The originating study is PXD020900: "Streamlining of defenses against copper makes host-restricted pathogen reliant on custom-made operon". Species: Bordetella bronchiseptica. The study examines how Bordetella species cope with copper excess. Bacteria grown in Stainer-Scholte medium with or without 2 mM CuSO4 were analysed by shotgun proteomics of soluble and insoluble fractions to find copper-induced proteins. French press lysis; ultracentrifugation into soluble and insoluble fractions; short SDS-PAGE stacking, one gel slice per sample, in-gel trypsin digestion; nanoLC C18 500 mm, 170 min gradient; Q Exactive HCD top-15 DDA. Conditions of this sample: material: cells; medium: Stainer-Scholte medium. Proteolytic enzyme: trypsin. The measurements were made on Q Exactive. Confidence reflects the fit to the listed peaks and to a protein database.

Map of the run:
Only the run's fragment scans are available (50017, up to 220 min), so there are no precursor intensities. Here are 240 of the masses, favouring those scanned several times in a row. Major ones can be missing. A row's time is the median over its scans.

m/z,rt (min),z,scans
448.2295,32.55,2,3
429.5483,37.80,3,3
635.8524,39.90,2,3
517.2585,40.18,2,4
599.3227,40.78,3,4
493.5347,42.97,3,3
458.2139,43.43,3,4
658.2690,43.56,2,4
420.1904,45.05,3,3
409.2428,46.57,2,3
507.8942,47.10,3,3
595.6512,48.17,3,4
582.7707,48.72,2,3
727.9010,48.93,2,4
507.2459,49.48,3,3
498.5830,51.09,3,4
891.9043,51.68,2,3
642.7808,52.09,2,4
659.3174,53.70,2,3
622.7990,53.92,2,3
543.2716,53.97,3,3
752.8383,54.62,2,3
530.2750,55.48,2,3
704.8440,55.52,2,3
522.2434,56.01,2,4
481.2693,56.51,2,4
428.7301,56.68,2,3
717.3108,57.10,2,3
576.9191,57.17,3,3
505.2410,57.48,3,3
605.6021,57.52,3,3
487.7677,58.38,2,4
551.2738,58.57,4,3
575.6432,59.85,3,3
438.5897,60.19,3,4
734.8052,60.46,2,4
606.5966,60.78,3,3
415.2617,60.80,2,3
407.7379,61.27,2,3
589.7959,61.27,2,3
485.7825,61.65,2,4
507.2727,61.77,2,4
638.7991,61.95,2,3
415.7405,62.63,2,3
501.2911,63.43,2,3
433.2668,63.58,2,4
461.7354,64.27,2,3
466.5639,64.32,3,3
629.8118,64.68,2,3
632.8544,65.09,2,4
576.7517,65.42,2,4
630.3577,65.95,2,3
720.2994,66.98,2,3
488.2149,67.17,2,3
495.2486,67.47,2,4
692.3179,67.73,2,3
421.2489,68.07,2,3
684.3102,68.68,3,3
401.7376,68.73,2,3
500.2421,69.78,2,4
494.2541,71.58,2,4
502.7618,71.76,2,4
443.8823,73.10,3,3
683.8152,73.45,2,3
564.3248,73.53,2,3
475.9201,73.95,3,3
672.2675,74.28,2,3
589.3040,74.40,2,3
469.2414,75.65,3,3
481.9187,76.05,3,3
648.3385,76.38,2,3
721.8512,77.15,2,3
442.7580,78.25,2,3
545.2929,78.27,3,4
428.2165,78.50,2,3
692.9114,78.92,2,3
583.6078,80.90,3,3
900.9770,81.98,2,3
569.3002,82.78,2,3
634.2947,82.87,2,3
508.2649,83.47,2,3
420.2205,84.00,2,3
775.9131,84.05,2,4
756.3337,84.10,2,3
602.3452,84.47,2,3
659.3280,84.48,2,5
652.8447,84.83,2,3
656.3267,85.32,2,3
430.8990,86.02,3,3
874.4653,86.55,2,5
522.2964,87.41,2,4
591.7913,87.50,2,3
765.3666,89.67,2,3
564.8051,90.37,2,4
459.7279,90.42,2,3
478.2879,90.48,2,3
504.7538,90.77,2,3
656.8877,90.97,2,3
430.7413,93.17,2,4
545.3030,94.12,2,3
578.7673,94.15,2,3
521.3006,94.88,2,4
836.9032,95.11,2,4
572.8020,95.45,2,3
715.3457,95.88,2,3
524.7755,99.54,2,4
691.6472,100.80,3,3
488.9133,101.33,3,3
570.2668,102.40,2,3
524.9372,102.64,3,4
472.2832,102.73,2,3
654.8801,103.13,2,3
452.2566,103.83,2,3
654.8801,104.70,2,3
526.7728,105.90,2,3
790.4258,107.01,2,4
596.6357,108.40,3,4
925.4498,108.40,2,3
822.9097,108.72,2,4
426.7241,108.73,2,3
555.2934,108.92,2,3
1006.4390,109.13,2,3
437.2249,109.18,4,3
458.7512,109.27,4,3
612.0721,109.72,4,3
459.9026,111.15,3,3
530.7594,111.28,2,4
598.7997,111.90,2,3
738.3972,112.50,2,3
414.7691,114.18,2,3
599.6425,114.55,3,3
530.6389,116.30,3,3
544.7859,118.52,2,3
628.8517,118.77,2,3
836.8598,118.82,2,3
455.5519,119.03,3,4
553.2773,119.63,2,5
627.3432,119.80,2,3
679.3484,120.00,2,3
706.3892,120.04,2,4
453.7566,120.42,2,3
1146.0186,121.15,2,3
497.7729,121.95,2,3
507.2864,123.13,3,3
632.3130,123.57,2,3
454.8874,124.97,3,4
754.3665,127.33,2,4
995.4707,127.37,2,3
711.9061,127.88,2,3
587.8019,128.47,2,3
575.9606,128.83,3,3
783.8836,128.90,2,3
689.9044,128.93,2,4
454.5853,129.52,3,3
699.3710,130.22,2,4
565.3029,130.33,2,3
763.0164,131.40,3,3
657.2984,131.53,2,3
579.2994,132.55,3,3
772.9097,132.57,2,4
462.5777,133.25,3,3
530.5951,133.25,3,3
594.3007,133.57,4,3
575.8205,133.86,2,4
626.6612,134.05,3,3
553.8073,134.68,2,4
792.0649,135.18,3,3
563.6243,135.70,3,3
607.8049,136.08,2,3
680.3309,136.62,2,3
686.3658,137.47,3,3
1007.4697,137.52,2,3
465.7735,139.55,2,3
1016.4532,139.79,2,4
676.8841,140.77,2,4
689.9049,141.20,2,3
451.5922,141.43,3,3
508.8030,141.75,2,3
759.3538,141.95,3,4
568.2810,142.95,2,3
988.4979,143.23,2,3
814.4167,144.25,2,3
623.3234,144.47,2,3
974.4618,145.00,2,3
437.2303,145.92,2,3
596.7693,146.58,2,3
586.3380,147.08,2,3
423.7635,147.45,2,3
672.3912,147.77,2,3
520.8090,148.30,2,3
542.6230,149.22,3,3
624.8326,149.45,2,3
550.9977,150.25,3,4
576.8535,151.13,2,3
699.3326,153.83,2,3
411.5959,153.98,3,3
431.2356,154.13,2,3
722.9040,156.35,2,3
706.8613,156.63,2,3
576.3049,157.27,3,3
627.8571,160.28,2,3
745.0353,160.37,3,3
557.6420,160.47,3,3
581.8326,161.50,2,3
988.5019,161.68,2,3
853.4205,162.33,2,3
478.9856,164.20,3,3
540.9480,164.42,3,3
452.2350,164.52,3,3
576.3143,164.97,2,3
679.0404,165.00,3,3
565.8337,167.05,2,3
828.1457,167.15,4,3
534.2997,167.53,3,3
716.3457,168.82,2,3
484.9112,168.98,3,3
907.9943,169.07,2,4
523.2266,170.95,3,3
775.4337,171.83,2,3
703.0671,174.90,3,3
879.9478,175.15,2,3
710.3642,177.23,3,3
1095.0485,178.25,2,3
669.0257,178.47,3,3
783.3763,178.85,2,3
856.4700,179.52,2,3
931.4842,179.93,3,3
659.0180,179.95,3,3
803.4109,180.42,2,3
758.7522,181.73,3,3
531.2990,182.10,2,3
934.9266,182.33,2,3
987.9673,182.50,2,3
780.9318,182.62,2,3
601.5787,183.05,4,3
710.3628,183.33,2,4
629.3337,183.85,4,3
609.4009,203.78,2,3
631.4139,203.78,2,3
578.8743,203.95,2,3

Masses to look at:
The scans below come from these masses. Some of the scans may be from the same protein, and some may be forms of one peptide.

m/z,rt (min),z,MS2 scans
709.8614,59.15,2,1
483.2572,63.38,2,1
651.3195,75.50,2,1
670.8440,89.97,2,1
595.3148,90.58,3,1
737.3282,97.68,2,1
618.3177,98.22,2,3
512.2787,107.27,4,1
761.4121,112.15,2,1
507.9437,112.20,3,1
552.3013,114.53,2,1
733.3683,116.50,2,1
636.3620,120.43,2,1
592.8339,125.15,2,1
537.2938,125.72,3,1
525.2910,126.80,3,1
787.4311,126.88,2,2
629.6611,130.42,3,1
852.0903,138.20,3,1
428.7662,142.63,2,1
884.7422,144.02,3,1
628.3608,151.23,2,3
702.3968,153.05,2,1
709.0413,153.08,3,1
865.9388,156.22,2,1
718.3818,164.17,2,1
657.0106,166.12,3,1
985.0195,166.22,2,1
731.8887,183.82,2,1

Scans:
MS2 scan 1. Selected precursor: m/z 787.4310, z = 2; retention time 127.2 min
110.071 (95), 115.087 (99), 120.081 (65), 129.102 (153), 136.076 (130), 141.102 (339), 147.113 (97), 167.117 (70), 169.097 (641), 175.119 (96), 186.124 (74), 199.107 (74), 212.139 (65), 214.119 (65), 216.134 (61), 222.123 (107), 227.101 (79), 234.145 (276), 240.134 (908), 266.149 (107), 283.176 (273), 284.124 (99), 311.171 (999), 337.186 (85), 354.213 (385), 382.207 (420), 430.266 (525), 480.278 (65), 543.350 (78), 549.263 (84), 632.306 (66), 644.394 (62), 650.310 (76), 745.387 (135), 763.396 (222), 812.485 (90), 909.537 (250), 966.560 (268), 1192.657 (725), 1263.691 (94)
Assignments: 129.102: y1-H2O | 141.102: a2 | 147.113: y1 | 169.097: b2 | 199.107: internal PE-CO | 212.139: a3 | 214.119: internal AAA | 216.134: y2-H2O | 222.123: b3-H2O | 227.101: internal PE | 234.145: y2 | 240.134: b3 | 266.149: internal PPA | 283.176: a4 | 284.124: internal PEG | 311.171: b4 | 354.213: a5 | 382.207: b5 | 430.266: y4 | 480.278: internal PPATL | 543.350: y5 | 549.263: internal PEGPPA | 644.394: y6 | 812.485: y8 | 909.537: y9 | 966.560: y10 | 1192.657: y12 | 1263.691: y13
Call: APAAAPEGPPATLPVSK (99%)
Source protein: ParB-like protein (L490_4851, A0ABR4RFP8)

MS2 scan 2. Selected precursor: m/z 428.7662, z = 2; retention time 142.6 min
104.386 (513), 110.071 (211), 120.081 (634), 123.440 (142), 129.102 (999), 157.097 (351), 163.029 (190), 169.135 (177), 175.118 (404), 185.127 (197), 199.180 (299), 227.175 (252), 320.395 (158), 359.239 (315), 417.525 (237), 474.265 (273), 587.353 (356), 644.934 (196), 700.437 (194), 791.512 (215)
Assignments: 129.102: a2 | 157.097: b2 | 175.118: y1 | 185.127: internal LA | 199.180: internal LL-CO | 227.175: internal LL | 359.239: y3 | 474.265: y4 | 587.353: y5 | 700.437: y6
Call: GVLLDLAR (99%)
Source protein: Cyclase (L490_0156, A0ABR4RK62)

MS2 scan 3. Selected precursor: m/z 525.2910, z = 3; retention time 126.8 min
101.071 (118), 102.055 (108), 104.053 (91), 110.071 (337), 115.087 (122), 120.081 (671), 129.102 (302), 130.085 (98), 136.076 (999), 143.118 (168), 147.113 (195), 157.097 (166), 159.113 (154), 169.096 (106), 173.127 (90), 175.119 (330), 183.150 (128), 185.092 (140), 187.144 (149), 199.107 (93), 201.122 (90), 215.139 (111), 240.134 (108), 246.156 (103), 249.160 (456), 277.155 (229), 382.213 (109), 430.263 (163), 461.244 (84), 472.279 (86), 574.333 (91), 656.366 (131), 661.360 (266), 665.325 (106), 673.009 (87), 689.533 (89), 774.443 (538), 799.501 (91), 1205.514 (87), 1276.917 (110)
The same neutral mass as scan 1, at another charge and at about the same time. Recurring here: that scan's b2, b3, b5, y1 and y4.
Assignments: 102.055: immonium E | 129.102: y1-H2O | 130.085: y1-NH3 | 147.113: y1 | 169.096: b2 | 240.134: b3 | 382.213: b5 | 430.263: y4 | 461.244: b6-H2O | 665.325: b8
Call: APAAAPEGPPATLPVSK (90%)
Source protein: ParB-like protein (L490_4851, A0ABR4RFP8)

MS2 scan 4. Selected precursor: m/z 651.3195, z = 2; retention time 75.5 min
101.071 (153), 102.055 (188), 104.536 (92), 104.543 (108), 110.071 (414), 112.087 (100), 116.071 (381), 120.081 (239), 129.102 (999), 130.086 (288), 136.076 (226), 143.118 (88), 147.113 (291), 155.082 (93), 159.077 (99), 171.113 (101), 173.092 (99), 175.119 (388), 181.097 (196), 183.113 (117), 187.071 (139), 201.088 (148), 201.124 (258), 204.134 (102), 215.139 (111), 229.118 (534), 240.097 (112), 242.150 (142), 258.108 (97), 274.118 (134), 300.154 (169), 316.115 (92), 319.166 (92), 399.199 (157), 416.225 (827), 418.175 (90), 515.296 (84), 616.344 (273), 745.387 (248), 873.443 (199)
Assignments: 101.071: immonium Q | 102.055: immonium E | 112.087: immonium R-NH3 | 175.119: y1 | 201.124: a2 | 229.118: b2 | 300.154: b3 | 316.115: internal DAE | 319.166: y3 | 399.199: y4-NH3 | 416.225: y4 | 515.296: y5 | 616.344: y6 | 745.387: y7 | 873.443: y8
Call: LDAEQETVPGSR (99%)
Source protein: Molybdate ABC transporter, periplasmic molybdate-binding protein (modA_1, A0ABR4RLS9)

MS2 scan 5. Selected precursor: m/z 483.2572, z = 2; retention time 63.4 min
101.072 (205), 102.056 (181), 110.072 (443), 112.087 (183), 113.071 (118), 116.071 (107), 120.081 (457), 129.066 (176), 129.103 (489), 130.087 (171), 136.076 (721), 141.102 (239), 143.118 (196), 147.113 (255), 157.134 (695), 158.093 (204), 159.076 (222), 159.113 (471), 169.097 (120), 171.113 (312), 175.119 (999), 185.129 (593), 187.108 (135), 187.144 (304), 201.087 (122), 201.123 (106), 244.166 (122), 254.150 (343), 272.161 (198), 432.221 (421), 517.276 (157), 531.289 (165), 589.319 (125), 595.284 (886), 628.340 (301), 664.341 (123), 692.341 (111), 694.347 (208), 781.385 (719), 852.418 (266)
Assignments: 101.072: internal GA-CO | 102.056: immonium E | 112.087: immonium R-NH3 | 129.066: internal GA | 136.076: immonium Y | 157.134: a2 | 158.093: y1-NH3 | 159.076: internal AS | 159.113: internal SV-CO | 169.097: internal SV-H2O | 175.119: y1 | 185.129: b2 | 187.108: internal SV | 201.087: internal AE | 244.166: a3 | 254.150: b3-H2O | 272.161: b3 | 432.221: y4 | 595.284: y5 | 694.347: y6 | 781.385: y7 | 852.418: y8
Call: LASVYGAER (99%)
Source protein: TRAP transporter solute receptor, DctP family (L490_3763, A0ABR4RJ22)

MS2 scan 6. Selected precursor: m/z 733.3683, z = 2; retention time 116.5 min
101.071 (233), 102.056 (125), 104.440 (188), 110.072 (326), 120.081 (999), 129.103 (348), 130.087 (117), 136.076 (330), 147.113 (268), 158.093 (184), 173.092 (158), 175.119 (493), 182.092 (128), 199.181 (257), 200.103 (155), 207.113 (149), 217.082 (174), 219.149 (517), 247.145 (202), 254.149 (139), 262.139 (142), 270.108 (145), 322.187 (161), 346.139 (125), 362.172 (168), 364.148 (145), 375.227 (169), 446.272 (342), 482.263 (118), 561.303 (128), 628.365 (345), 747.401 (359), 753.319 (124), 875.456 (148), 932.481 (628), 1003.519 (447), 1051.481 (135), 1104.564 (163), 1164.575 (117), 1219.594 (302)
Assignments: 101.071: immonium Q | 120.081: immonium F | 158.093: y1-NH3 | 173.092: internal TA | 175.119: y1 | 217.082: internal DT | 219.149: a2 | 247.145: b2 | 346.139: internal FDT-H2O | 362.172: b3 | 364.148: internal FDT | 446.272: y4 | 561.303: y5 | 747.401: y7 | 875.456: y8 | 932.481: y9 | 1003.519: y10 | 1104.564: y11 | 1219.594: y12
Call: VFDTAGQSVDAVTR (99%)
Source protein: ABC transporter, substrate-binding protein, family 3 (L490_4467, A0ABR4RLG2)

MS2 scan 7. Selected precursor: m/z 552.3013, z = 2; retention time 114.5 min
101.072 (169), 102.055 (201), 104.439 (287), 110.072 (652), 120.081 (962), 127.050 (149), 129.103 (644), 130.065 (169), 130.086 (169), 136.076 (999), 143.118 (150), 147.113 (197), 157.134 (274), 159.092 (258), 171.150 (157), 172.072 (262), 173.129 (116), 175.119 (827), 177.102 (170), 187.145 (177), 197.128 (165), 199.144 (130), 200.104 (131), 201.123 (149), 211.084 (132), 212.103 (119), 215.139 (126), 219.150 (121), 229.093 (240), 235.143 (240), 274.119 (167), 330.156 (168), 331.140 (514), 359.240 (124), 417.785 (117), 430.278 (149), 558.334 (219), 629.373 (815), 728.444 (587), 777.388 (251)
Assignments: 101.072: immonium Q | 120.081: immonium F | 172.072: b2 | 175.119: y1 | 211.084: b3-H2O | 229.093: b3 | 359.240: y3 | 430.278: y4 | 558.334: y5 | 629.373: y6 | 728.444: y7
Call: GNGFVAQALAR (99%)
Source protein: ABC transporter, substrate-binding protein, family 3 (L490_4467, A0ABR4RLG2)

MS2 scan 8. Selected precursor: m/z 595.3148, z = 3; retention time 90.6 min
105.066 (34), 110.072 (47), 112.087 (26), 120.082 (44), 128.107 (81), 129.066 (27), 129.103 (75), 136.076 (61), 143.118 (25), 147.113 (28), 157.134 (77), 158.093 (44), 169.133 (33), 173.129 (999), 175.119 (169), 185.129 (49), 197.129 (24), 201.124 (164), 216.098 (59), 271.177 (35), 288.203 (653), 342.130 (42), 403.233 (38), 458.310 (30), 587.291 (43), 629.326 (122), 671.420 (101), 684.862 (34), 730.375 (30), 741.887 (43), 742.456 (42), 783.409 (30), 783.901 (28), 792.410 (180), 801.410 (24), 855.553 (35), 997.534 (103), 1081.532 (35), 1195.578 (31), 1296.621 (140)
Assignments: 112.087: immonium R-NH3 | 158.093: y1-NH3 | 169.133: internal PV-CO | 173.129: a2 | 175.119: y1 | 197.129: internal PV | 201.124: b2 | 216.098: internal TN | 271.177: y2-NH3 | 288.203: y2 | 342.130: internal PED | 403.233: y3 | 629.326: y5 | 684.862: y12++ | 730.375: y6 | 741.887: y13++ | 783.901: y14-NH3++ | 792.410: y14++ | 801.410: y7 | 997.534: y9
Call: SITNSQRPVATPEDLR (99%)
Source protein: TRAP transporter solute receptor, DctP family (L490_3763, A0ABR4RJ22)

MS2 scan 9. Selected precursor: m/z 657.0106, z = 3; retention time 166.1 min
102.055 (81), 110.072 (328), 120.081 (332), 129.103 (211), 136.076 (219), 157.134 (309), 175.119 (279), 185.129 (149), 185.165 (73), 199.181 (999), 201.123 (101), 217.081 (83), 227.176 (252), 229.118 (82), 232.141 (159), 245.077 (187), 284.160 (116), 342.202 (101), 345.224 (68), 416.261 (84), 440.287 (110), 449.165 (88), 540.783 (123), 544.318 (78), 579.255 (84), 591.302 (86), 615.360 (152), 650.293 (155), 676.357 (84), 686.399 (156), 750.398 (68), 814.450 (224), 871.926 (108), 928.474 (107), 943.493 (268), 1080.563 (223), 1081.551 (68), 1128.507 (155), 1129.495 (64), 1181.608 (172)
Assignments: 102.055: immonium E | 110.072: immonium H | 120.081: immonium F | 157.134: internal AI-CO | 175.119: y1 | 185.129: internal AI | 199.181: a2 | 201.123: internal LD-CO | 217.081: internal DE-CO | 227.176: b2 | 229.118: internal LD | 232.141: y2 | 245.077: internal DE | 342.202: b3 | 345.224: y3 | 416.261: y4 | 449.165: internal DEFG | 540.783: y10++ | 544.318: y5 | 591.302: y11++ | 615.360: y6 | 676.357: y13++ | 686.399: y7 | 814.450: y8 | 871.926: y16++ | 928.474: y17++ | 943.493: y9 | 1080.563: y10 | 1181.608: y11
Call: LLDEFGLTHEQAAQAIGR (99%)
Source protein: ParB-like protein (L490_4851, A0ABR4RFP8)

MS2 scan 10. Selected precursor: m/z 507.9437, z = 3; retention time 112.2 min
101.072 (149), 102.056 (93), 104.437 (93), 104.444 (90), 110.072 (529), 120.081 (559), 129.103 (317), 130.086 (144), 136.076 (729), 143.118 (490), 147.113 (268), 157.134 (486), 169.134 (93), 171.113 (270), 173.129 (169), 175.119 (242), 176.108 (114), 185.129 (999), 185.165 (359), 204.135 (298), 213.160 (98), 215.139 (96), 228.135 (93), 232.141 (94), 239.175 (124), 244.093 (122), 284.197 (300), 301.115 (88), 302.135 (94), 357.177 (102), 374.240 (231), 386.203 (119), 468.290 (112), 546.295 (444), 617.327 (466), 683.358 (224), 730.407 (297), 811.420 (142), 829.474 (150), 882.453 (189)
Assignments: 101.072: immonium Q | 102.056: immonium E | 110.072: immonium H | 143.118: a2 | 171.113: b2 | 175.119: y1 | 232.141: y2 | 284.197: b3 | 357.177: internal IEN | 546.295: y5 | 683.358: y6 | 811.420: y7 | 882.453: y8
Call: LGIENLAQHSVQGR (99%)
Source protein: Cyclase (L490_0156, A0ABR4RK62)

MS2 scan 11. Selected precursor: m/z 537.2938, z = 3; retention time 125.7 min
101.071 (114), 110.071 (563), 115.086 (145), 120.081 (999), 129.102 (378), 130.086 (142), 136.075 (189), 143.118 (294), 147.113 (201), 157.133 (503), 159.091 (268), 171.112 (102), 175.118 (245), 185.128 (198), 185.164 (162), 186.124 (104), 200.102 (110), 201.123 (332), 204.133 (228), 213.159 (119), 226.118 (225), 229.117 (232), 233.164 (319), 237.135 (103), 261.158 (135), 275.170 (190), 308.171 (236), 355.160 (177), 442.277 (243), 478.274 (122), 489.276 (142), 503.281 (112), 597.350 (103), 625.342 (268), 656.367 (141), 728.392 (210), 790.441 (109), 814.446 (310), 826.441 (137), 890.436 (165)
Assignments: 101.071: immonium Q | 110.071: immonium H | 120.081: immonium F | 129.102: y1-H2O | 130.086: y1-NH3 | 143.118: a2 | 147.113: y1 | 171.112: b2 | 186.124: y2-H2O | 204.133: y2 | 275.170: y3 | 308.171: b3 | 355.160: internal PQE | 503.281: y5 | 597.350: a6 | 625.342: b6 | 728.392: y7
Call: LGHVFAIGSPQEVAGK (99%)
Source protein: TRAP transporter solute receptor, DctP family (L490_3763, A0ABR4RJ22)

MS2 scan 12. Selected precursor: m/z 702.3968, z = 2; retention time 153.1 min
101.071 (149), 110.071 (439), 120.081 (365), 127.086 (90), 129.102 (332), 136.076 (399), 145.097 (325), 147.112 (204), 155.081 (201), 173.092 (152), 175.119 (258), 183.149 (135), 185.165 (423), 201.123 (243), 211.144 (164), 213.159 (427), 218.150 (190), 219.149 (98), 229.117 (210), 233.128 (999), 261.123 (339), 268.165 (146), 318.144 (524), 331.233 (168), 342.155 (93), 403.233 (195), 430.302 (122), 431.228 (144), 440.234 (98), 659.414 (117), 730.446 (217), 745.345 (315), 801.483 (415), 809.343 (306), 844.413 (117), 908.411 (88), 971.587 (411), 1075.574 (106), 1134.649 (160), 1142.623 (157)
Assignments: 101.071: immonium Q | 129.102: y1-H2O | 136.076: immonium Y | 145.097: a2 | 147.112: y1 | 155.081: b2-H2O | 173.092: b2 | 201.123: y2-NH3 | 218.150: y2 | 318.144: internal PYG | 331.233: y3 | 430.302: y4 | 431.228: internal PYGL | 659.414: y6 | 730.446: y7 | 801.483: y8 | 971.587: y10 | 1134.649: y11
Call: TAPYGLAATQVLAK (99%)
Source protein: Molybdate ABC transporter, periplasmic molybdate-binding protein (modA_1, A0ABR4RLS9)

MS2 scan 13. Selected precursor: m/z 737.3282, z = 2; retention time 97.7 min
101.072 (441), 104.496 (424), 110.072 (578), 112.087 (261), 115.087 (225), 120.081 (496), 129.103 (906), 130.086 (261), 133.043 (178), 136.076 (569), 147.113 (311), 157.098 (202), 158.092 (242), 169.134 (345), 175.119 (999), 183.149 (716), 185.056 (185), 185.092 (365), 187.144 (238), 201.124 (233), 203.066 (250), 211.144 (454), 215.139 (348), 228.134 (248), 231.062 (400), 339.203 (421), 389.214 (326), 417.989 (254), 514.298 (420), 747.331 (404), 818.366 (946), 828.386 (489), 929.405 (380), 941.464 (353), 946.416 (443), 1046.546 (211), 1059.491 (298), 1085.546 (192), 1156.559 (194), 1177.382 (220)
Assignments: 101.072: immonium Q | 112.087: immonium R-NH3 | 158.092: y1-NH3 | 175.119: y1 | 203.066: a2 | 231.062: b2 | 339.203: internal PLQ | 389.214: y3 | 747.331: y6 | 818.366: y7 | 929.405: y8-NH3 | 946.416: y8 | 1156.559: y10
Call: DDSPLQANEDVDR (99%)
Source protein: ABC transporter, substrate-binding protein, family 3 (L490_4467, A0ABR4RLG2)

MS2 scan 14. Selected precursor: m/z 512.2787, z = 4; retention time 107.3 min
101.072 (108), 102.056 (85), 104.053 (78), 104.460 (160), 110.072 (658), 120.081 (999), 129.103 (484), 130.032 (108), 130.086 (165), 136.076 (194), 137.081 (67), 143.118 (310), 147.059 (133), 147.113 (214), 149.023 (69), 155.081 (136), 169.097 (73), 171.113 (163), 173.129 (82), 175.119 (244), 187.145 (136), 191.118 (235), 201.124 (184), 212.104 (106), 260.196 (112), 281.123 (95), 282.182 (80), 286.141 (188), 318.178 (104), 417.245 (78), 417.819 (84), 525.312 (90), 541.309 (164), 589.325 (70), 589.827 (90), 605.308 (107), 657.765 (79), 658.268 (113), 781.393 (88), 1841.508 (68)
Assignments: none made
Call: no confident match

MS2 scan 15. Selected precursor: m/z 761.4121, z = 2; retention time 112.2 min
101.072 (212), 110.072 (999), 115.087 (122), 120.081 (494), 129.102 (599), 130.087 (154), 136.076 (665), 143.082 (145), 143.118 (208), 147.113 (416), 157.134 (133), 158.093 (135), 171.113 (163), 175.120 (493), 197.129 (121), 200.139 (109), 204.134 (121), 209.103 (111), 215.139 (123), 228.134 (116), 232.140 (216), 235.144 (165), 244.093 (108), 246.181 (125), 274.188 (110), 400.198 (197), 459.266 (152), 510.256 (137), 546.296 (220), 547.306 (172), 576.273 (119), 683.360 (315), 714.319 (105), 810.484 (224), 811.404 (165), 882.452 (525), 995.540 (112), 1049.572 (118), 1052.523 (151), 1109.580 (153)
The same neutral mass as scan 10, in a different charge state and at about the same time. Shared peaks include that scan's b2, y1, y2, y5, y6, y7 and y8.
Assignments: 101.072: immonium Q | 110.072: immonium H | 143.118: a2 | 158.093: y1-NH3 | 171.113: b2 | 175.120: y1 | 200.139: internal NL-CO | 228.134: internal NL | 232.140: y2 | 244.093: internal EN | 459.266: y4 | 510.256: b5-NH3 | 546.296: y5 | 683.360: y6 | 811.404: y7 | 882.452: y8 | 995.540: y9 | 1109.580: y10
Call: LGIENLAQHSVQGR (99%)
Source protein: Cyclase (L490_0156, A0ABR4RK62)

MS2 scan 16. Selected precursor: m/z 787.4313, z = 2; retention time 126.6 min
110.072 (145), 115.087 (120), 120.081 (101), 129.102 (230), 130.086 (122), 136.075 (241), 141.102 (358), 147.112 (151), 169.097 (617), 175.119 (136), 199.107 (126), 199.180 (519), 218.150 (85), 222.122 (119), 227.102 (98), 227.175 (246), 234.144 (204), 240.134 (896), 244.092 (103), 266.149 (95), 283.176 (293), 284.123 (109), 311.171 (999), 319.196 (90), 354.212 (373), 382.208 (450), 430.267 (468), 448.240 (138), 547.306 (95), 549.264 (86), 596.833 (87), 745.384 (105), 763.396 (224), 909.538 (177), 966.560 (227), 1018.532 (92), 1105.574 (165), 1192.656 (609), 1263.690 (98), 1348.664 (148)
The same precursor as scan 1. Shared peaks include that scan's b5, y1, y2, y4, y9, y10, y12 and y13.
Assignments: 129.102: y1-H2O | 130.086: y1-NH3 | 141.102: a2 | 147.112: y1 | 169.097: b2 | 199.107: internal PE-CO | 222.122: b3-H2O | 227.102: internal PE | 234.144: y2 | 240.134: b3 | 266.149: internal PPA | 283.176: a4 | 284.123: internal PEG | 311.171: b4 | 354.212: a5 | 382.208: b5 | 430.267: y4 | 549.264: internal PEGPPA | 596.833: y12++ | 909.538: y9 | 966.560: y10 | 1192.656: y12 | 1263.690: y13
Call: APAAAPEGPPATLPVSK (99%)
Source protein: ParB-like protein (L490_4851, A0ABR4RFP8)

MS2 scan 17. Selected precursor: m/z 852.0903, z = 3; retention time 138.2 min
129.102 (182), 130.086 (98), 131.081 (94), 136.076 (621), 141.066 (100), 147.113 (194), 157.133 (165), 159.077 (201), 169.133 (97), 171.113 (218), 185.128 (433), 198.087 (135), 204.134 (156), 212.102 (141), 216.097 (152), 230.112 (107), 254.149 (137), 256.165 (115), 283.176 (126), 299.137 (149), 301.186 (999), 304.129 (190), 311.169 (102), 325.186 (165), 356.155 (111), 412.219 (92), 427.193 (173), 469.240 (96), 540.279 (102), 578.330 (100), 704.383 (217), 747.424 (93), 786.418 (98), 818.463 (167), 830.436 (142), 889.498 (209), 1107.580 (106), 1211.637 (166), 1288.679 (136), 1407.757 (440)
Assignments: none made
Call: no peptide assigned
A peptide near this m/z would explain some peaks: LAASAGNDLAATATVEVK [z=2] - 147.113: y1 | 185.128: b2 | 256.165: b3 | 747.424: y7 | 818.463: y8 | 889.498: y9 | 1288.679: y13

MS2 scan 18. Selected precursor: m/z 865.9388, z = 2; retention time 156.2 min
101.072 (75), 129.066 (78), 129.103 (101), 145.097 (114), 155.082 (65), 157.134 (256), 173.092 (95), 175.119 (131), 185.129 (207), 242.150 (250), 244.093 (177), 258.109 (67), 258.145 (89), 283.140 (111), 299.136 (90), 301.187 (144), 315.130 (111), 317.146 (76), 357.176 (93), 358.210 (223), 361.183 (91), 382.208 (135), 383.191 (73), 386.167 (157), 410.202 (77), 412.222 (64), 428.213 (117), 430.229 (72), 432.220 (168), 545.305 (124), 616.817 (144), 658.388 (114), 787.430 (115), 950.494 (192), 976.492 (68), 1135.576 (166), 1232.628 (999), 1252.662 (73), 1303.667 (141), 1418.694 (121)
Assignments: 101.072: immonium Q | 129.066: internal GA | 155.082: internal PG | 157.134: a2 | 175.119: y1 | 185.129: b2 | 242.150: b3 | 244.093: internal GAD | 258.109: internal ADA | 283.140: internal PGQ | 315.130: internal GADA | 357.176: internal LGAD | 361.183: y3 | 410.202: b5-H2O | 428.213: b5 | 432.220: y4 | 545.305: y5 | 616.817: y11++ | 658.388: y6 | 787.430: y7 | 950.494: y8 | 1135.576: y10 | 1232.628: y11 | 1303.667: y12 | 1418.694: y13
Call: ALGADAPGQYEIIAGER (99%)
Source protein: ParB-like protein (L490_4851, A0ABR4RFP8)
Probable co-eluting peptide: TASGIVIPDSAAEKPDQGEVVAVGPGK [z=3] - 173.092: b2 | 301.187: y3 | 317.146: b4 | 358.210: y4 | 430.229: b5 | 1252.662: y13

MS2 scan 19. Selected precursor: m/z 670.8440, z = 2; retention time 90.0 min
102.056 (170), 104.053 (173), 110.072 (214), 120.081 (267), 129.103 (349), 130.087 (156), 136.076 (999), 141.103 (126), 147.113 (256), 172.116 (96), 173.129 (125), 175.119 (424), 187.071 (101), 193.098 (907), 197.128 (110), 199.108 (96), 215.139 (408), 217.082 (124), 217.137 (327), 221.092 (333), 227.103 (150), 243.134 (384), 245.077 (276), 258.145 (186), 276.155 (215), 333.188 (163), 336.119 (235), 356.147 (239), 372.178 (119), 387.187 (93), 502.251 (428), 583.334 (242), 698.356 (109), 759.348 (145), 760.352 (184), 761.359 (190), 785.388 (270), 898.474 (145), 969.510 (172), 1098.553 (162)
Assignments: 102.056: immonium E | 110.072: immonium H | 175.119: y1 | 215.139: a2 | 243.134: b2 | 333.188: y3 | 372.178: b3 | 387.187: internal ALSD | 583.334: y5 | 698.356: y6 | 785.388: y7 | 898.474: y8 | 969.510: y9 | 1098.553: y10
Call: LEEALSDHLGTR (99%)
Source protein: ParB-like protein (L490_4851, A0ABR4RFP8)

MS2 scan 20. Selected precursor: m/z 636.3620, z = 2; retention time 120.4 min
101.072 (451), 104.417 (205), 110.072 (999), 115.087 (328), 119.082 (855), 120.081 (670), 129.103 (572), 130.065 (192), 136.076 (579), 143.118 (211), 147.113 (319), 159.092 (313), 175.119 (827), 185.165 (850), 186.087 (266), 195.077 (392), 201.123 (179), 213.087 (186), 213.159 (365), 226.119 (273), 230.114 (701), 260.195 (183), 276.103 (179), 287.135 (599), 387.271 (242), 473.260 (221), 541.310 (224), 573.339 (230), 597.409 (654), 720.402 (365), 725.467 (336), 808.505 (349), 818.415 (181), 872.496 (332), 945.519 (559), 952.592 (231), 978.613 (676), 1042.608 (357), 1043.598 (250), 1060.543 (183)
Assignments: 101.072: immonium Q | 175.119: y1 | 213.087: b2-NH3 | 230.114: b2 | 287.135: b3 | 387.271: y3 | 597.409: y5 | 725.467: y6 | 808.505: y7-CH4SO | 872.496: y7 | 978.613: y9-CH4SO | 1042.608: y9
Call: TQGIM[Oxidation]QPILVR (99%)
Source protein: ParB-like protein (L490_4851, A0ABR4RFP8)
Probable co-eluting peptide: VLDPQFQGQIK [z=2] - 147.113: y1 | 213.159: b2 | 260.195: y2 | 573.339: y5 | 720.402: y6 | 945.519: y8 | 1060.543: y9

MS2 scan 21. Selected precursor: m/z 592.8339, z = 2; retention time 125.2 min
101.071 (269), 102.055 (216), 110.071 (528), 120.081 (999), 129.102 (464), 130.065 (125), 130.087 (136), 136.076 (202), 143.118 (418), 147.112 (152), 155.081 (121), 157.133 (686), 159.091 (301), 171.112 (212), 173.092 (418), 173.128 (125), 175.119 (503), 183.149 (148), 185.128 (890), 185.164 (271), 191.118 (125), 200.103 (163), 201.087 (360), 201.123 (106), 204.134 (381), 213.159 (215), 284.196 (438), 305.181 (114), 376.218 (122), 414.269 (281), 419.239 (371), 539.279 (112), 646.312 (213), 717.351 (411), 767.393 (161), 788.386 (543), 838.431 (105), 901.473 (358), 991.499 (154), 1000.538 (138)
Assignments: 102.055: immonium E | 157.133: a2 | 175.119: y1 | 185.128: b2 | 284.196: b3 | 646.312: y6 | 717.351: y7 | 788.386: y8 | 901.473: y9 | 1000.538: y10
Call: AIVLAAAEEAAR (99%)
Source protein: TRAP transporter solute receptor, DctP family (L490_3763, A0ABR4RJ22)

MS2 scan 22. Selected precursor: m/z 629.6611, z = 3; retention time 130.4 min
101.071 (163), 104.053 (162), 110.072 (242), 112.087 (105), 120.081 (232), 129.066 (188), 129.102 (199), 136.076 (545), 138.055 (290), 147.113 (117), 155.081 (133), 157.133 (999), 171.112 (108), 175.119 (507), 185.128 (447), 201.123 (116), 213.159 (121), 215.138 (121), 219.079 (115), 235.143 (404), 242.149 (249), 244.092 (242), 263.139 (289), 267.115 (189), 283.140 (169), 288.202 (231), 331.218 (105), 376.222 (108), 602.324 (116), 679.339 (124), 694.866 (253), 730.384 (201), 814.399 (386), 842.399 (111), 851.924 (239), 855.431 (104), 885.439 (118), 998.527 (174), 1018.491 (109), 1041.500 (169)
Compared with scan 18, this peptide measures about 156.10 Da heavier. The peaks in common include that scan's b2, b3 and y1. Moved by the same mass, divided by the ion's charge: scan 18's y11++ to 694.866 (y12++ here).
Assignments: 101.071: immonium Q | 112.087: immonium R-NH3 | 129.066: internal GA | 136.076: immonium Y | 155.081: internal PG | 157.133: a2 | 171.112: internal LG | 175.119: y1 | 185.128: b2 | 242.149: b3 | 244.092: internal GAD | 283.140: internal PGQ | 331.218: y2 | 694.866: y12++ | 730.384: y13++ | 851.924: y16++
Call: ALGADAPGQYEIIAGERR (90%)
Source protein: ParB-like protein (L490_4851, A0ABR4RFP8)

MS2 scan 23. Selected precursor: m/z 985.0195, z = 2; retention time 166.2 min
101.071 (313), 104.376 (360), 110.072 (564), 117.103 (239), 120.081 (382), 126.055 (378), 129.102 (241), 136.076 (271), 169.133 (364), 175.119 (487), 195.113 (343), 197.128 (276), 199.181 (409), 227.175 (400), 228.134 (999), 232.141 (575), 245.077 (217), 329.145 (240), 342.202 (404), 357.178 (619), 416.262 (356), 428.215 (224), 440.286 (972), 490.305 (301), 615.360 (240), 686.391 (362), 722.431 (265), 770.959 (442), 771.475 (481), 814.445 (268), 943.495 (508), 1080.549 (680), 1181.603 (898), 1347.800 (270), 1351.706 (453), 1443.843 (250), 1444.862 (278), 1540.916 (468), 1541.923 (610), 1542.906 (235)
Same neutral mass as scan 9, in a different charge state and at about the same time. The peaks in common include scan 9's y1, y2, y4, y6, y7, y9, y10 and y11.
Assignments: 101.071: immonium Q | 110.072: immonium H | 120.081: immonium F | 175.119: y1 | 199.181: a2 | 227.175: b2 | 232.141: y2 | 245.077: internal DE | 329.145: internal EQA | 342.202: b3 | 416.262: y4 | 615.360: y6 | 686.391: y7 | 943.495: y9 | 1080.549: y10 | 1181.603: y11 | 1351.706: y13
Call: LLDEFGLTHEQAAQAIGR (90%)
Source protein: ParB-like protein (L490_4851, A0ABR4RFP8)
Probable co-eluting peptide: VQEAPPPVVATTQPLPPVK [z=2] - 228.134: b2 | 357.178: b3 | 428.215: b4 | 440.286: y4 | 1540.916: y15

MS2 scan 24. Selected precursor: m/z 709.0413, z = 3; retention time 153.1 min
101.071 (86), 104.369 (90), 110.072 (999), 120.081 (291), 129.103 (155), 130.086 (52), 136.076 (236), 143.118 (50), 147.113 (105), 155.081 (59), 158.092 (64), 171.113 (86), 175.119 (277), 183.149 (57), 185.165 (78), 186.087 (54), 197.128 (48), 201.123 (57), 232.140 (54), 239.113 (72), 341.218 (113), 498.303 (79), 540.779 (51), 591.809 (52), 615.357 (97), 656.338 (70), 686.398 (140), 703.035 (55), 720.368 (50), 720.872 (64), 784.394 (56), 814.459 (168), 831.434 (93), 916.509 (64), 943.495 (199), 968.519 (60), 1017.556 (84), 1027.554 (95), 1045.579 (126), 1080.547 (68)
Relative to scan 23, this peptide measures about 156.08 Da heavier. The peaks in common include scan 23's y1, y2, y6, y7, y9 and y10.
Assignments: 101.071: immonium Q | 110.072: immonium H | 120.081: immonium F | 143.118: internal GL-CO | 158.092: y1-NH3 | 171.113: internal GL | 175.119: y1 | 232.140: y2 | 239.113: internal TH | 498.303: b4 | 540.779: y10++ | 615.357: y6 | 656.338: b11++ | 686.398: y7 | 703.035: parent-H2O+++ | 720.368: b12++ | 720.872: b12++ isotope | 814.459: y8 | 831.434: b7 | 943.495: y9 | 1027.554: b9-H2O | 1080.547: y10
Call: RLLDEFGLTHEQAAQAIGR (99%)
Source protein: ParB-like protein (L490_4851, A0ABR4RFP8)

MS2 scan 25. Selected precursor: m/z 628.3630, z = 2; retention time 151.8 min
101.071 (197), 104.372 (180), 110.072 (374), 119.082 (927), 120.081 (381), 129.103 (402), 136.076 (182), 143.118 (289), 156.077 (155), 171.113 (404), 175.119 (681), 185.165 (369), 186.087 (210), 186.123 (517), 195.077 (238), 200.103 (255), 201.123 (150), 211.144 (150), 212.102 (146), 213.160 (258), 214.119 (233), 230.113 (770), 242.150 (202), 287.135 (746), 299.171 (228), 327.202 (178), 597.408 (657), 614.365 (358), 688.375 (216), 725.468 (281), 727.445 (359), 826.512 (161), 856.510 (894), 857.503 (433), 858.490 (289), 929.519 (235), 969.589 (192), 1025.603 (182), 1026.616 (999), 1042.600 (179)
Compared with scan 20, this peptide measures about 16.00 Da lighter. Recurring here: scan 20's b2, b3, y1, y5 and y6. Moved by the same mass: scan 20's y7 to 856.510, y9 to 1026.616.
Assignments: 101.071: immonium Q | 175.119: y1 | 212.102: b2-H2O | 230.113: b2 | 287.135: b3 | 299.171: internal QGI | 597.408: y5 | 725.468: y6 | 856.510: y7 | 969.589: y8 | 1026.616: y9
Call: TQGIMQPILVR (99%)
Source protein: ParB-like protein (L490_4851, A0ABR4RFP8)
Probable co-eluting peptide: NVLAGLGLTQNR [z=2] - 214.119: b2 | 327.202: b3 | 688.375: y6 | 929.519: y9 | 1042.600: y10

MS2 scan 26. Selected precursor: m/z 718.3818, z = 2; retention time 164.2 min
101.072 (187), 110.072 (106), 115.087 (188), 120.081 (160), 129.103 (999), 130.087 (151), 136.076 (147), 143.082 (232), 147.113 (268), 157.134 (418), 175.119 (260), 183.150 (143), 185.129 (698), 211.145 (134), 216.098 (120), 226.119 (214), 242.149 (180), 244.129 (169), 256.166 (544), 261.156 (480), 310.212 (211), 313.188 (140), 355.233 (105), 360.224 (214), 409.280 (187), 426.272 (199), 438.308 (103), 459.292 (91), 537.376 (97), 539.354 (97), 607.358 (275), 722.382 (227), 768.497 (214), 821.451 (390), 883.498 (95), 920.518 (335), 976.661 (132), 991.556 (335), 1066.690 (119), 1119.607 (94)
Assignments: 101.072: immonium Q | 115.087: a2 | 120.081: immonium F | 143.082: b2 | 175.119: y1 | 607.358: y5 | 722.382: y6 | 821.451: y7 | 920.518: y8 | 991.556: y9 | 1119.607: y10
Call: AASSQAVVDTFLAR (99%)
Source protein: ABC transporter, substrate-binding protein, family 3 (L490_4467, A0ABR4RLG2)
Probable co-eluting peptide: ALALGLKPIVVVNK [z=2] - 147.113: y1 | 185.129: b2 | 256.166: b3 | 261.156: y2 | 360.224: y3 | 426.272: b5 | 459.292: y4 | 539.354: b6 | 768.497: y7 | 976.661: b10

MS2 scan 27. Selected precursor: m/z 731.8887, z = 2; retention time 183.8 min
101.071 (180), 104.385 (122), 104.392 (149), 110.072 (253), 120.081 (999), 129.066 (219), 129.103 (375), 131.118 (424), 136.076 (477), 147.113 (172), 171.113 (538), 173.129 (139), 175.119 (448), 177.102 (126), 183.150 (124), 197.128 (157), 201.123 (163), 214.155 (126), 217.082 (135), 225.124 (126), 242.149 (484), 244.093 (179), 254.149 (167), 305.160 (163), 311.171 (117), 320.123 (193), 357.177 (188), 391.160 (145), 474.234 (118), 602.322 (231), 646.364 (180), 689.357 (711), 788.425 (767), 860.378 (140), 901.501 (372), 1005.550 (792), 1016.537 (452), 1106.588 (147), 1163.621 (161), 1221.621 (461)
Assignments: 101.071: immonium Q | 120.081: immonium F | 136.076: immonium Y | 175.119: y1 | 214.155: a2 | 217.082: internal DT | 225.124: b2-NH3 | 242.149: b2 | 244.093: internal QD | 357.177: b3 | 474.234: internal PYVN | 646.364: y5 | 1005.550: y8 | 1106.588: y9 | 1221.621: y10
Call: LQDTPYVNFPLR (90%)
Source protein: Cyclase (L490_0156, A0ABR4RK62)
Probable co-eluting peptide: LGAGFDIVSGGELAR [z=2] - 171.113: b2 | 602.322: y6 | 689.357: y7 | 788.425: y8 | 1016.537: y10

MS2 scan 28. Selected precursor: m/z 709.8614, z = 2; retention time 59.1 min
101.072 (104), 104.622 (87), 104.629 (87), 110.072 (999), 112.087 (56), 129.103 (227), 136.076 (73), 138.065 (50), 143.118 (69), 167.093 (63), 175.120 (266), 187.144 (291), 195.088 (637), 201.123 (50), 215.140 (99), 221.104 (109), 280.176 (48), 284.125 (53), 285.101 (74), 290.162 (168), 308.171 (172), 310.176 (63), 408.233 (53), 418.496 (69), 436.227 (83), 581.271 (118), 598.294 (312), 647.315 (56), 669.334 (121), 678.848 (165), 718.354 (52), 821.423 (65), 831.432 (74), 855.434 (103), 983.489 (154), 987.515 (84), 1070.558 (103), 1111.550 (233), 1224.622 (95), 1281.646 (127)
Assignments: 101.072: immonium Q | 110.072: immonium H | 112.087: immonium R-NH3 | 167.093: a2 | 195.088: b2 | 280.176: a3 | 290.162: b3-H2O | 308.171: b3 | 408.233: a4 | 436.227: b4 | 581.271: y6-NH3 | 598.294: y6 | 669.334: y7 | 821.423: b9 | 855.434: y9 | 983.489: y11 | 1111.550: y12 | 1224.622: y13 | 1281.646: y14
Call: HGIQGASVAPPGRDG (99%)
Source protein: ABC transporter, substrate-binding protein, family 3 (L490_4467, A0ABR4RLG2)

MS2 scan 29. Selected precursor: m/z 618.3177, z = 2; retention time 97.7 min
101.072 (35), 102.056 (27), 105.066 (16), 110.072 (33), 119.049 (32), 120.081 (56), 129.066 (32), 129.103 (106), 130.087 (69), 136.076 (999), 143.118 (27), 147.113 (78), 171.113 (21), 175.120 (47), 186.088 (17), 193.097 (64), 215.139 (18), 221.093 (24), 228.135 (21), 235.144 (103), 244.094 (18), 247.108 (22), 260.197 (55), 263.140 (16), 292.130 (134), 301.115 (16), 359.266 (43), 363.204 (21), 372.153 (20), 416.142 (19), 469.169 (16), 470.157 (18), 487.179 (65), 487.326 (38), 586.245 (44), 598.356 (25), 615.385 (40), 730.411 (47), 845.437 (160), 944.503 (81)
Assignments: 101.072: a2 | 129.066: b2 | 129.103: y1-H2O | 130.087: y1-NH3 | 136.076: immonium Y | 143.118: internal AV-CO | 147.113: y1 | 171.113: internal AV | 186.088: internal QG | 193.097: internal GY-CO | 221.093: internal GY | 228.135: internal GAV | 235.144: internal YV-CO | 244.094: internal DQ | 260.197: y2 | 263.140: internal YV | 292.130: b3 | 301.115: internal DQG | 359.266: y3 | 372.153: internal DQGA | 416.142: internal DDQG | 487.326: y5 | 598.356: y6-NH3 | 615.385: y6 | 730.411: y7 | 845.437: y8 | 944.503: y9
Call: AGYVDDQGAVLK (99%)
Source protein: Molybdate ABC transporter, periplasmic molybdate-binding protein (modA_1, A0ABR4RLS9)

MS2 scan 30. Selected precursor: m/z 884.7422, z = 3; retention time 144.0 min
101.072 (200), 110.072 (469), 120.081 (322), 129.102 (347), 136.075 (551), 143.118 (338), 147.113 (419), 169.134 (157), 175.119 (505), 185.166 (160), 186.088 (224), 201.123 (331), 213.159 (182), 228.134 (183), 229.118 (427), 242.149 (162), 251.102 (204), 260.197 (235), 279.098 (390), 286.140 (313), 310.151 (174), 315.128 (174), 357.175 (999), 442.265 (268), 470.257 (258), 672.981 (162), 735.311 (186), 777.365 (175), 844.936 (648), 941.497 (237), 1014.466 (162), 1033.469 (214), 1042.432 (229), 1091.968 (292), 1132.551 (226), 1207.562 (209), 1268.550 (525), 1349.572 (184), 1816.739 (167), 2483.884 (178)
Assignments: 101.072: a2 | 110.072: immonium H | 129.102: y1-H2O | 147.113: y1 | 242.149: b3 | 260.197: y2 | 286.140: internal GID | 357.175: b4 | 442.265: a5 | 470.257: b5 | 1042.432: y22++ | 1091.968: y23++ | 1132.551: y12 | 1349.572: y14
Call: AGIDIVGPADADHAGC[Carbamidomethyl]GC[Carbamidomethyl]NTGGPSAALK (90%)
Source protein: Cyclase (L490_0156, A0ABR4RK62)

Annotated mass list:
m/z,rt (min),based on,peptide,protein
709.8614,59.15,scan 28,HGIQGASVAPPGRDG,"ABC transporter, substrate-binding protein, family 3 (A0ABR4RLG2)"
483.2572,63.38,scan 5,LASVYGAER,"TRAP transporter solute receptor, DctP family (A0ABR4RJ22)"
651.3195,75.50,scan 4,LDAEQETVPGSR,"Molybdate ABC transporter, periplasmic molybdate-binding protein (A0ABR4RLS9)"
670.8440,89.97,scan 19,LEEALSDHLGTR,ParB-like protein (A0ABR4RFP8)
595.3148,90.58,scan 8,SITNSQRPVATPEDLR,"TRAP transporter solute receptor, DctP family (A0ABR4RJ22)"
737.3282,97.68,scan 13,DDSPLQANEDVDR,"ABC transporter, substrate-binding protein, family 3 (A0ABR4RLG2)"
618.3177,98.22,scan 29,AGYVDDQGAVLK,"Molybdate ABC transporter, periplasmic molybdate-binding protein (A0ABR4RLS9)"
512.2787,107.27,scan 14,unassigned,-
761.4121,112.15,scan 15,LGIENLAQHSVQGR,Cyclase (A0ABR4RK62)
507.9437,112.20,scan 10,LGIENLAQHSVQGR,Cyclase (A0ABR4RK62)
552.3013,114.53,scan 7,GNGFVAQALAR,"ABC transporter, substrate-binding protein, family 3 (A0ABR4RLG2)"
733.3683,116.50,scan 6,VFDTAGQSVDAVTR,"ABC transporter, substrate-binding protein, family 3 (A0ABR4RLG2)"
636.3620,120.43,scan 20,TQGIM[Oxidation]QPILVR,ParB-like protein (A0ABR4RFP8)
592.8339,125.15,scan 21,AIVLAAAEEAAR,"TRAP transporter solute receptor, DctP family (A0ABR4RJ22)"
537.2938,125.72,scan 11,LGHVFAIGSPQEVAGK,"TRAP transporter solute receptor, DctP family (A0ABR4RJ22)"
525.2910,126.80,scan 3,APAAAPEGPPATLPVSK,ParB-like protein (A0ABR4RFP8)
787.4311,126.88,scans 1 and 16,APAAAPEGPPATLPVSK,ParB-like protein (A0ABR4RFP8)
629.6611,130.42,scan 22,ALGADAPGQYEIIAGERR,ParB-like protein (A0ABR4RFP8)
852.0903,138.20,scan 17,unassigned,-
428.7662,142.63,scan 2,GVLLDLAR,Cyclase (A0ABR4RK62)
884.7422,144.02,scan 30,AGIDIVGPADADHAGC[Carbamidomethyl]GC[Carbamidomethyl]NTGGPSAALK,Cyclase (A0ABR4RK62)
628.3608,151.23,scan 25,TQGIMQPILVR,ParB-like protein (A0ABR4RFP8)
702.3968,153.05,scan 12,TAPYGLAATQVLAK,"Molybdate ABC transporter, periplasmic molybdate-binding protein (A0ABR4RLS9)"
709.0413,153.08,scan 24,RLLDEFGLTHEQAAQAIGR,ParB-like protein (A0ABR4RFP8)
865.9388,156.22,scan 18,ALGADAPGQYEIIAGER,ParB-like protein (A0ABR4RFP8)
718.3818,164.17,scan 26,AASSQAVVDTFLAR,"ABC transporter, substrate-binding protein, family 3 (A0ABR4RLG2)"
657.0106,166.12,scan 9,LLDEFGLTHEQAAQAIGR,ParB-like protein (A0ABR4RFP8)
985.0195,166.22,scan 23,LLDEFGLTHEQAAQAIGR,ParB-like protein (A0ABR4RFP8)
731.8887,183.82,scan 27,LQDTPYVNFPLR,Cyclase (A0ABR4RK62)

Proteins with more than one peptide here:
- Scans 1, 3, 9, 16, 18, 19, 20, 22, 23, 24 and 25: 7 peptides of ParB-like protein (L490_4851, A0ABR4RFP8). These scans cover residues 30-46, 72-100, 149-167 and 256-267 of its 305 residues.
- Scans 2, 10, 15, 27 and 30: 4 peptides of Cyclase (L490_0156, A0ABR4RK62). These scans cover residues 74-85 and 138-187 of its 346 residues.
- Scans 4, 12 and 29: 3 peptides of Molybdate ABC transporter, periplasmic molybdate-binding protein (modA_1, A0ABR4RLS9). These scans cover residues 87-98, 113-124 and 138-151 of its 251 residues.
- Scans 5, 8, 11 and 21: 4 peptides of TRAP transporter solute receptor, DctP family (L490_3763, A0ABR4RJ22). These scans cover residues 36-51, 158-173, 263-274 and 320-328 of its 342 residues.
- Scans 6, 7, 13, 26 and 28: 5 peptides of ABC transporter, substrate-binding protein, family 3 (L490_4467, A0ABR4RLG2). These scans cover residues 60-73, 108-120, 149-162 and 221-246 of its 246 residues.